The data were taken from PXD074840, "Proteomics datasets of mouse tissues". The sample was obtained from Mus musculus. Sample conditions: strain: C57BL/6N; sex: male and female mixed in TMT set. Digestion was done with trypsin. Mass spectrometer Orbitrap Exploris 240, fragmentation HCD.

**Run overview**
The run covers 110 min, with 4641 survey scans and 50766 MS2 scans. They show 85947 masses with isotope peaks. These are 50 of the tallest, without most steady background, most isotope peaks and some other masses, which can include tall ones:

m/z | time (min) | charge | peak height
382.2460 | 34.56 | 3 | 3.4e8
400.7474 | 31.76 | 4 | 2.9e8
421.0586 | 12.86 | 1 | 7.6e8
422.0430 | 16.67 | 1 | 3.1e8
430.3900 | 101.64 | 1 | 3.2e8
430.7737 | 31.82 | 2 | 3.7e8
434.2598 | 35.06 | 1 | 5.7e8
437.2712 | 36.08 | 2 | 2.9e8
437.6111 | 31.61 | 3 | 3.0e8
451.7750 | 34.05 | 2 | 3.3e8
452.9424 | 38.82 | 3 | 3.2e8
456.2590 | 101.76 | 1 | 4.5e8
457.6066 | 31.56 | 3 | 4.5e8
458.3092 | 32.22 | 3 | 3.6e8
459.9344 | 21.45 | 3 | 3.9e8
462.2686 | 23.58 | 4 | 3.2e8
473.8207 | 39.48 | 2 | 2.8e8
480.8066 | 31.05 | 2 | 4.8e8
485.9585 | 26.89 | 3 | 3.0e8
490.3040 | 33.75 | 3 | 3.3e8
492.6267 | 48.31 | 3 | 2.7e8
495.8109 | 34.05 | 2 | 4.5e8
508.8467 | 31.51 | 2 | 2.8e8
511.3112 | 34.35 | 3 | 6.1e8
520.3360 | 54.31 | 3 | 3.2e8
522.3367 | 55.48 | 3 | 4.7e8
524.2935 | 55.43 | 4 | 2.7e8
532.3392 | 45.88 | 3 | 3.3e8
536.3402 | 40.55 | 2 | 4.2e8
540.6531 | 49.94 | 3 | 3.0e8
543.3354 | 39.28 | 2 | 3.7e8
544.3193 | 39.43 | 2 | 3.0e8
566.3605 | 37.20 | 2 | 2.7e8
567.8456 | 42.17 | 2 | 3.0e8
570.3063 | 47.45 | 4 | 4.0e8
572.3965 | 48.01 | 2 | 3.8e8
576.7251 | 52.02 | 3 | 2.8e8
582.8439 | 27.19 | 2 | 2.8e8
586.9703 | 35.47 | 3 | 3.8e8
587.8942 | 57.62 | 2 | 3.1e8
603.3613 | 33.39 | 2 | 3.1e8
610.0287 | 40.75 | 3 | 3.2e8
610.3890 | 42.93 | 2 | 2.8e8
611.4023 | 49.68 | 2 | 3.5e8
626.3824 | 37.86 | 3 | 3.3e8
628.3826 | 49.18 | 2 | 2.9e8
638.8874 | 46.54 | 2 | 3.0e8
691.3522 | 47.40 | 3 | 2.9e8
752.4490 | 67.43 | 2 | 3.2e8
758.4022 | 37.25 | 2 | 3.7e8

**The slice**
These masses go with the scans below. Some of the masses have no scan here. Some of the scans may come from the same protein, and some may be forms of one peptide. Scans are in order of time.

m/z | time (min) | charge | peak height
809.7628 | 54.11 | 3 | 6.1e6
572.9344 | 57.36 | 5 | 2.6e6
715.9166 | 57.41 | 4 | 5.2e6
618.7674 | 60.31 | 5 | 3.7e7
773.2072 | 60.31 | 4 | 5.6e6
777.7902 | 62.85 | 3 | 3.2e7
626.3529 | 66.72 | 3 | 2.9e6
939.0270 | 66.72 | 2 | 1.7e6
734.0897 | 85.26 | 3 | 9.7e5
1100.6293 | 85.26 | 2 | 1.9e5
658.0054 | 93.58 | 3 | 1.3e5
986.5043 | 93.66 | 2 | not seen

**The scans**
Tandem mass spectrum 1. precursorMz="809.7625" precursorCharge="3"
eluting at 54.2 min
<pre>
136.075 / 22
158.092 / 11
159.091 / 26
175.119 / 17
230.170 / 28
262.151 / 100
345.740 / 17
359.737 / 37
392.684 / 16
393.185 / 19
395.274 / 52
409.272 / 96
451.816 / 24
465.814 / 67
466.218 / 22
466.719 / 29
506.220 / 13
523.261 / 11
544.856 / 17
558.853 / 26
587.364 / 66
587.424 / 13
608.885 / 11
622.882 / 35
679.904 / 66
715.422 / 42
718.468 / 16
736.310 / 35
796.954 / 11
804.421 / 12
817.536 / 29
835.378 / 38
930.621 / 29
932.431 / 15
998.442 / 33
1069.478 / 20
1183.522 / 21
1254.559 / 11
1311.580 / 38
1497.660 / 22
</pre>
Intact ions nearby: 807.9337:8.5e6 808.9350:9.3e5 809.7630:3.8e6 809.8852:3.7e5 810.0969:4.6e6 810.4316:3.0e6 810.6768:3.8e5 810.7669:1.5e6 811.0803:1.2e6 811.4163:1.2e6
Annotation: 175.119 y1 +R, 262.151 y2 +S, 506.220 y4 +ED, 736.310 y6 +TE, 835.378 y7 +V, 998.442 y8 +Y, 1069.478 y9 +A, 1183.522 y10 +N, 1254.559 y11 +A, 1311.580 y12 +G, 1497.660 y13 +W, 587.424 b1 +(+229.16)-K(+229.16), 718.468 b2 +M, 359.737 b2 2+, 817.536 b3 +V, 409.272 b3 2+, 930.621 b4 +I, 465.814 b4 2+, 558.853 b5 2+ +W, 587.364 b6 2+ +G, 622.882 b7 2+ +A, 679.904 b8 2+ +N, 715.422 b9 2+ +A, 796.954 b10 2+ +Y, 158.092 y1-NH3, 136.075 Y immonium, 159.091 W immonium, 230.170 whole tag
Assignment: (+229.16)-K(+229.16)MVIWGANAYVTEEDSR [99%]

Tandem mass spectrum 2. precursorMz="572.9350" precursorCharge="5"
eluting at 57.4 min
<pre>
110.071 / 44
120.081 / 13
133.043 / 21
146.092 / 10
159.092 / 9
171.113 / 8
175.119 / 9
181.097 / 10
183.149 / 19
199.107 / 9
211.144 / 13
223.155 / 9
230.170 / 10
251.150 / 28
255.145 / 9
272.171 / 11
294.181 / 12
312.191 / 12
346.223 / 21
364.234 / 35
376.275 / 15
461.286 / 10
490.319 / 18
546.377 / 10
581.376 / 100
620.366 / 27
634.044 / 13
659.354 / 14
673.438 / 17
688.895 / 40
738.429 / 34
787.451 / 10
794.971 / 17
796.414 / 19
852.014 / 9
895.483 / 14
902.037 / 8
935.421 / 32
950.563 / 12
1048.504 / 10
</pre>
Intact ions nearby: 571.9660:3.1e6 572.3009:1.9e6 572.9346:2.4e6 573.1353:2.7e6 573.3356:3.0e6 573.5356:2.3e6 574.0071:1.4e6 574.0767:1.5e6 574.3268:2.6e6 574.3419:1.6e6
Annotation: 175.119 y1 +R, 272.171 y2 +P, 581.376 y5 +PLV, 620.366 y9 2+, 688.895 y10 2+ +H, 738.429 y11 2+ +V, 794.971 y12 2+ +I, 902.037 y14 2+ +TL, 950.563 y15 2+ +P, 634.044 y15 3+, 251.150 b2 +HL, 364.234 b3 +L, 461.286 b4 +P, 673.438 b6 +LV, 255.145 y2-NH3, 346.223 b3-H2O, 895.483 b16-H2O 2+, 223.155 a2, 171.113 int(PT-CO), 181.097 int(PT-H2O), 183.149 int(LP-CO), 199.107 int(PT), 211.144 int(LP), 294.181 int(PTL-H2O), 312.191 int(PTL), 659.354 int(GEK(+229.16)D), 110.071 H immonium, 133.043 C(cam) immonium, 230.170 whole tag
Assignment: HLLPLVQC(+57.02)PTLIVHGEK(+229.16)DPLVPR [99%]

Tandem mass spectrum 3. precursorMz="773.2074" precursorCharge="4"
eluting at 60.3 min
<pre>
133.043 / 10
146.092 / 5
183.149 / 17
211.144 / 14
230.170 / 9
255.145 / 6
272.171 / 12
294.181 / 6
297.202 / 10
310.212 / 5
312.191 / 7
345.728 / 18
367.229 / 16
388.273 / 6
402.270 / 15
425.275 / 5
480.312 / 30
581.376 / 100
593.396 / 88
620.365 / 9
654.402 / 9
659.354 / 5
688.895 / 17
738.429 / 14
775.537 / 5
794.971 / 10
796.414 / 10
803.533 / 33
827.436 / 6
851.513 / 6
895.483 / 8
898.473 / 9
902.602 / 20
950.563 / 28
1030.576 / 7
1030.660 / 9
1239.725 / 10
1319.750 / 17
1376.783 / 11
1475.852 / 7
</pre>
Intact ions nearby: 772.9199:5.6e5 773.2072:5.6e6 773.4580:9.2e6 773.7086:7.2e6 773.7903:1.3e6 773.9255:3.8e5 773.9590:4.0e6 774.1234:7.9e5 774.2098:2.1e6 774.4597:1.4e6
Compared with scan 2, this peptide measures about 229.16 Da heavier. Recurring here: scan 2's y2, y5, y9 2+, y10 2+, y11 2+, y12 2+ and y15 2+. Shifted by that mass: that scan's b2 to 480.312, b3 to 593.396, b6 to 902.602.
Annotation: 272.171 y2 +PR, 581.376 y5 +PLV, 1239.725 y9, 620.365 y9 2+, 1376.783 y10 +H, 688.895 y10 2+, 1475.852 y11 +V, 738.429 y11 2+, 794.971 y12 2+ +I, 851.513 y13 2+ +L, 950.563 y15 2+ +PT, 1030.576 y16 2+ +C(+57.02), 367.229 b1 +(+229.16)-H, 480.312 b2 +L, 593.396 b3 +L, 297.202 b3 2+, 345.728 b4 2+ +P, 803.533 b5 +L, 402.270 b5 2+, 902.602 b6 +V, 1030.660 b7 +Q, 255.145 y2-NH3, 775.537 a5, 183.149 int(LP-CO), 211.144 int(LP), 294.181 int(PTL-H2O), 310.212 int(PLV), 312.191 int(PTL), 425.275 int(PTLI), 659.354 int(GEK(+229.16)D), 133.043 C(cam) immonium, 230.170 whole tag
Assignment: (+229.16)-HLLPLVQC(+57.02)PTLIVHGEK(+229.16)DPLVPR [99%]

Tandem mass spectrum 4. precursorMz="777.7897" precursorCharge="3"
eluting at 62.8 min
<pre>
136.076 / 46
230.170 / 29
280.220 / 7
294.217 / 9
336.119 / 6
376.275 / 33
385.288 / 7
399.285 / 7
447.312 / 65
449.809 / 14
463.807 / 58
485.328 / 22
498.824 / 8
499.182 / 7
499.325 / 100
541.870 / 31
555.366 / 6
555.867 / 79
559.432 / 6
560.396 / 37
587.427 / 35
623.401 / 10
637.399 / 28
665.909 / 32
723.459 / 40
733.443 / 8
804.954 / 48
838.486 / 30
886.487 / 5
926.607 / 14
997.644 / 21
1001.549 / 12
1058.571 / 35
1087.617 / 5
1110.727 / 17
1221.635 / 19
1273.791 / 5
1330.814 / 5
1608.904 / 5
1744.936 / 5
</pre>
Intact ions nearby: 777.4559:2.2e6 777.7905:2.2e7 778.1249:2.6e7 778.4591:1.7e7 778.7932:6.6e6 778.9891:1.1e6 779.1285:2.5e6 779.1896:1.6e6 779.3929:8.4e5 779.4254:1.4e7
Annotation: 376.275 y1 +K(+229.16), 447.312 y2 +A, 560.396 y3 +L, 723.459 y4 +Y, 838.486 y5 +D, 1001.549 y6 +Y, 1058.571 y7 +G, 1221.635 y8 +Y, 1744.936 y13, 587.427 b1 +(+229.16)-K(+229.16), 294.217 b1 2+, 399.285 b3 2+ +PL, 926.607 b4 +E, 463.807 b4 2+, 997.644 b5 +A, 499.325 b5 2+, 1110.727 b6 +L, 555.867 b6 2+, 1273.791 b7 +Y, 637.399 b7 2+, 1330.814 b8 +G, 665.909 b8 2+, 1608.904 b10 +YD, 804.954 b10 2+, 886.487 b11 2+ +Y, 559.432 a1, 336.119 int(GYD), 499.182 int(YGYD), 136.076 Y immonium, 230.170 whole tag
Assignment: (+229.16)-K(+229.16)PLEALYGYDYLAK(+229.16) [99%]

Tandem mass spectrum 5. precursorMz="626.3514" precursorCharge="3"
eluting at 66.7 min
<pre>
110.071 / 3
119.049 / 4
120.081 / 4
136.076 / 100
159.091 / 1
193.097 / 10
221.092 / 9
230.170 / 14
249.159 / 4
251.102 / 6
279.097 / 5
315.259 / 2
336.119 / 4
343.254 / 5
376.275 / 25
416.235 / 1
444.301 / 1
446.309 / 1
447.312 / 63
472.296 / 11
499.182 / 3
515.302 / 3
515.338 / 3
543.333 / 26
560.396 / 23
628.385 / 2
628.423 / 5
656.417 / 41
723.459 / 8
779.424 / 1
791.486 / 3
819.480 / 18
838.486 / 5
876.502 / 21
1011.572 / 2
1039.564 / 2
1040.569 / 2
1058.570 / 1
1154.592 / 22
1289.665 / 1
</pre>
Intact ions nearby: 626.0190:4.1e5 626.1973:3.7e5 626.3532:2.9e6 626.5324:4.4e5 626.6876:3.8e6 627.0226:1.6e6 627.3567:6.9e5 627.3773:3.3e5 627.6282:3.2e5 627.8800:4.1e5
Compared with scan 4, this peptide measures about 454.31 Da lighter. Recurring here: scan 4's y1, y2, y3, y4, y5 and y7. Moved by the same mass: that scan's b4 to 472.296 (b2 here), b5 to 543.333 (b3 here), b6 to 656.417 (b4 here), b7 to 819.480 (b5 here), b8 to 876.502 (b6 here).
Annotation: 376.275 y1 +K(+229.16), 447.312 y2 +A, 560.396 y3 +L, 723.459 y4 +Y, 838.486 y5 +D, 1058.570 y7 +GY, 343.254 b1 +(+229.16)-L, 472.296 b2 +E, 543.333 b3 +A, 656.417 b4 +L, 819.480 b5 +Y, 876.502 b6 +G, 1039.564 b7 +Y, 1154.592 b8 +D, 1040.569 y7-H2O, 315.259 a1, 444.301 a2, 515.338 a3, 628.423 a4, 791.486 a5, 1011.572 a7, 193.097 int(YG-CO), 221.092 int(YG), 251.102 int(YD-CO), 279.097 int(YD), 336.119 int(GYD), 499.182 int(YGYD), 136.076 Y immonium, 230.170 whole tag
Assignment: (+229.16)-LEALYGYDYLAK(+229.16) [99%]

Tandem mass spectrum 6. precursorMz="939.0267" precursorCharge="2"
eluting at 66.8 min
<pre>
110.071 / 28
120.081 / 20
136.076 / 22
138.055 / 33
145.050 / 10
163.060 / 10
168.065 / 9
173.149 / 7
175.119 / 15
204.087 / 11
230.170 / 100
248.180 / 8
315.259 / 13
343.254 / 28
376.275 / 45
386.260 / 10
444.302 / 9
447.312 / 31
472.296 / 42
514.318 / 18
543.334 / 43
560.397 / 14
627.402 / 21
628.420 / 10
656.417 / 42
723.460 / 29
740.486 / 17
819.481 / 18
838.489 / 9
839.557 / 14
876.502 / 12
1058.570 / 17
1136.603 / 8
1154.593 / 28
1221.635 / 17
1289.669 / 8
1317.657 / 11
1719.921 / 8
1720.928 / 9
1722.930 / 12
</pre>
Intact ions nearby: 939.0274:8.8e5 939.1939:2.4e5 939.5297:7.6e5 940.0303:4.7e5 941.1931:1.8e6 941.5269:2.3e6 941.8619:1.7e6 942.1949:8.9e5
The same neutral mass as scan 5, at another charge and at about the same time. Recurring here: that scan's b6, b8, y1, y2, y3, y4, y5 and y7.
Annotation: 376.275 y1 +K(+229.16), 447.312 y2 +A, 560.397 y3 +L, 723.460 y4 +Y, 838.489 y5 +D, 1058.570 y7 +GY, 1221.635 y8 +Y, 343.254 b1 +(+229.16)-L, 472.296 b2 +E, 543.334 b3 +A, 656.417 b4 +L, 819.481 b5 +Y, 876.502 b6 +G, 1154.593 b8 +YD, 1317.657 b9 +Y, 315.259 a1, 444.302 a2, 628.420 a4, 1289.669 a9, 136.076 Y immonium, 230.170 whole tag
Assignment: (+229.16)-LEALYGYDYLAK(+229.16) [99%]

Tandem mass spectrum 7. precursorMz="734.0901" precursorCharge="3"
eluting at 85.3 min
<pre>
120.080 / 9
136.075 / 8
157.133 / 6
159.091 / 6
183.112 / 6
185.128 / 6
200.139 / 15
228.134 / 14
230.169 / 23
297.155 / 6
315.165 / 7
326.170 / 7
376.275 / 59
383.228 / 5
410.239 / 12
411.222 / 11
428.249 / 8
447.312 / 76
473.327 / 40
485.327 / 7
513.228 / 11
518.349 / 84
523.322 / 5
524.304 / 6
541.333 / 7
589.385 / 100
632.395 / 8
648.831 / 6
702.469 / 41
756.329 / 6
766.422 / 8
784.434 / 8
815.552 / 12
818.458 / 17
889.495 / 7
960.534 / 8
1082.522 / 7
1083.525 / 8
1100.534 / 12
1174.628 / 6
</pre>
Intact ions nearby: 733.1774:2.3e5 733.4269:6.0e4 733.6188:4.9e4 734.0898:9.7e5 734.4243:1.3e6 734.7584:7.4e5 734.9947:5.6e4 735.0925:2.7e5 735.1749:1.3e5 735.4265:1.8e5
Annotation: 376.275 y1 +K(+229.16), 447.312 y2 +A, 518.349 y3 +A, 589.385 y4 +A, 702.469 y5 +I, 815.552 y6 +L, 228.134 b2 +QV, 315.165 b3 +S, 428.249 b4 +L, 541.333 b5 +L, 784.434 b7 +GW, 1100.534 b11, 297.155 b3-H2O, 410.239 b4-H2O, 411.222 b4-NH3, 523.322 b5-H2O, 524.304 b5-NH3, 766.422 b7-H2O, 1082.522 b11-H2O, 200.139 a2, 157.133 int(AL-CO), 185.128 int(AL), 159.091 W immonium, 230.169 whole tag, 1083.525 b11-H2O M+1
Assignment: QVSLLGWSDGGITALIAAAK(+229.16) [99%]

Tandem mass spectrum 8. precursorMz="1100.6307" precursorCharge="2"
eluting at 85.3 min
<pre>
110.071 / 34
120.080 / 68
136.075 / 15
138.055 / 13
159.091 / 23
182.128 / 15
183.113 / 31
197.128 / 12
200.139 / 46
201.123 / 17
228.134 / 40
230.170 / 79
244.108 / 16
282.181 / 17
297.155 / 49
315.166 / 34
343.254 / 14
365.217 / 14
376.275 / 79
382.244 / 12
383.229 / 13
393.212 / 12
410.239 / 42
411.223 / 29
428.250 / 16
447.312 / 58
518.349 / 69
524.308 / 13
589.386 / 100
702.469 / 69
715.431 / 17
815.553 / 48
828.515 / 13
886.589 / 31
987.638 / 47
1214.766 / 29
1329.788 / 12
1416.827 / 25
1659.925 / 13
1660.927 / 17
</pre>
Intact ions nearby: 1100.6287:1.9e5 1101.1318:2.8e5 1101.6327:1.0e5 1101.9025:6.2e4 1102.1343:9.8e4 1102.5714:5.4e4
The same neutral mass as scan 7, at another charge and at about the same time. Shared peaks include that scan's b3, b4, y1, y2, y3, y4, y5 and y6.
Annotation: 376.275 y1 +K(+229.16), 447.312 y2 +A, 518.349 y3 +A, 589.386 y4 +A, 702.469 y5 +I, 815.553 y6 +L, 886.589 y7 +A, 987.638 y8 +T, 1214.766 y11 +GGI, 1329.788 y12 +D, 1416.827 y13 +S, 1659.925 y15 +GW, 228.134 b2 +QV, 315.166 b3 +S, 428.250 b4 +L, 297.155 b3-H2O, 410.239 b4-H2O, 411.223 b4-NH3, 524.308 b5-NH3, 200.139 a2, 183.113 int(SL-H2O), 201.123 int(SL), 244.108 int(GW), 159.091 W immonium, 230.170 whole tag, 1660.927 y15 M+1
Assignment: QVSLLGWSDGGITALIAAAK(+229.16) [99%]

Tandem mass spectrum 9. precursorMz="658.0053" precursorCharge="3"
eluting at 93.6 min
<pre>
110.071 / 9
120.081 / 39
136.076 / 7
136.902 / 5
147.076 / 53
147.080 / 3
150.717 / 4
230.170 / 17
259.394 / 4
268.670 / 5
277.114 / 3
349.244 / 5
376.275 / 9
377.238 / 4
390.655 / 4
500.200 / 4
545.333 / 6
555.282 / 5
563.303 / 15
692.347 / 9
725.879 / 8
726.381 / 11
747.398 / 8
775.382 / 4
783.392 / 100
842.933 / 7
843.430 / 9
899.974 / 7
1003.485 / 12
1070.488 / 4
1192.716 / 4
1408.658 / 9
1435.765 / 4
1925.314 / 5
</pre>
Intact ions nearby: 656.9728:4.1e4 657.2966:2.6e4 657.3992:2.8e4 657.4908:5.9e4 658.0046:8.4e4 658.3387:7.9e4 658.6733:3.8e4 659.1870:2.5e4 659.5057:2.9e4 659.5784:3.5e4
Annotation: 147.076 y1 +Q, 377.238 b1 +(+229.16)-F, 563.303 b3 +AD, 692.347 b4 +E, 555.282 b7 2+ +FNR, 725.879 b10 2+ +LVE, 783.392 b11 2+ +D, 349.244 a1, 120.081 F immonium, 230.170 whole tag, 726.381 b10 2+ M+1
Assignment: (+229.16)-FADEFNRLVEDFLQ [99%]

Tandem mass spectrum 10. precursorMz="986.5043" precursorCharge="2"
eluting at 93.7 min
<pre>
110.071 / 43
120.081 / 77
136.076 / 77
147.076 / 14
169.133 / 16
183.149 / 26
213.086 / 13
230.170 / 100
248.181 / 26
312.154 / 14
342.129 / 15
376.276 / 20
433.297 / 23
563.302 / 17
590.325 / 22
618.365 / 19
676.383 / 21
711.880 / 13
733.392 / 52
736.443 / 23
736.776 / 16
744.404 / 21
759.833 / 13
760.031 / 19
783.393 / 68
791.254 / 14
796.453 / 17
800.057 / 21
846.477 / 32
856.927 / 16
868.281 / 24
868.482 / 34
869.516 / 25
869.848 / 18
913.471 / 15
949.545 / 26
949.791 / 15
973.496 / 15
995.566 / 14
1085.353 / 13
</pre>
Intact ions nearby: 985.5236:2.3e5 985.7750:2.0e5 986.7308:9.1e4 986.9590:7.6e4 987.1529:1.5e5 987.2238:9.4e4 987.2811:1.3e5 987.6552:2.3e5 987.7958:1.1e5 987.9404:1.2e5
The same neutral mass as scan 9, at another charge and at about the same time. The peaks in common include scan 9's b3, b11 2+ and y1.
Annotation: 147.076 y1 +Q, 563.302 b3 +(+229.16)-FAD, 783.393 b11 2+, 856.927 b12 2+ +F, 913.471 b13 2+ +L, 120.081 F immonium, 230.170 whole tag
Assignment: (+229.16)-FADEFNRLVEDFLQ [90%]

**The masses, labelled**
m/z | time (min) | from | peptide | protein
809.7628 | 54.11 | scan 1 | (+229.16)-K(+229.16)MVIWGANAYVTEEDSR | Bphl
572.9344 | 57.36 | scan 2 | HLLPLVQC(+57.02)PTLIVHGEK(+229.16)DPLVPR | Bphl
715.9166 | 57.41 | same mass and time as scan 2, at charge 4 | HLLPLVQC(+57.02)PTLIVHGEK(+229.16)DPLVPR | Bphl
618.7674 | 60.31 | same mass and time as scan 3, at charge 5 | (+229.16)-HLLPLVQC(+57.02)PTLIVHGEK(+229.16)DPLVPR | Bphl
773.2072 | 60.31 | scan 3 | (+229.16)-HLLPLVQC(+57.02)PTLIVHGEK(+229.16)DPLVPR | Bphl
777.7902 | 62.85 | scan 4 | (+229.16)-K(+229.16)PLEALYGYDYLAK(+229.16) | Bphl
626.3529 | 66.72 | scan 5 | (+229.16)-LEALYGYDYLAK(+229.16) | Bphl
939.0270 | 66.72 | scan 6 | (+229.16)-LEALYGYDYLAK(+229.16) | Bphl
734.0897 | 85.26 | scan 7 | QVSLLGWSDGGITALIAAAK(+229.16) | Bphl
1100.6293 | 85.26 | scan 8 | QVSLLGWSDGGITALIAAAK(+229.16) | Bphl
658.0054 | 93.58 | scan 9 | (+229.16)-FADEFNRLVEDFLQ | Bphl
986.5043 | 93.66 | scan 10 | (+229.16)-FADEFNRLVEDFLQ | Bphl

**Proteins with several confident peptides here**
- Scans 1, 2, 3, 4, 5, 6, 7, 8, 9 and 10: 6 peptides of Serine hydrolase BPHL (Bphl, Q8R164). These scans cover residues 132-151, 158-174, 191-204, 227-249 and 278-291 of its 291 residues.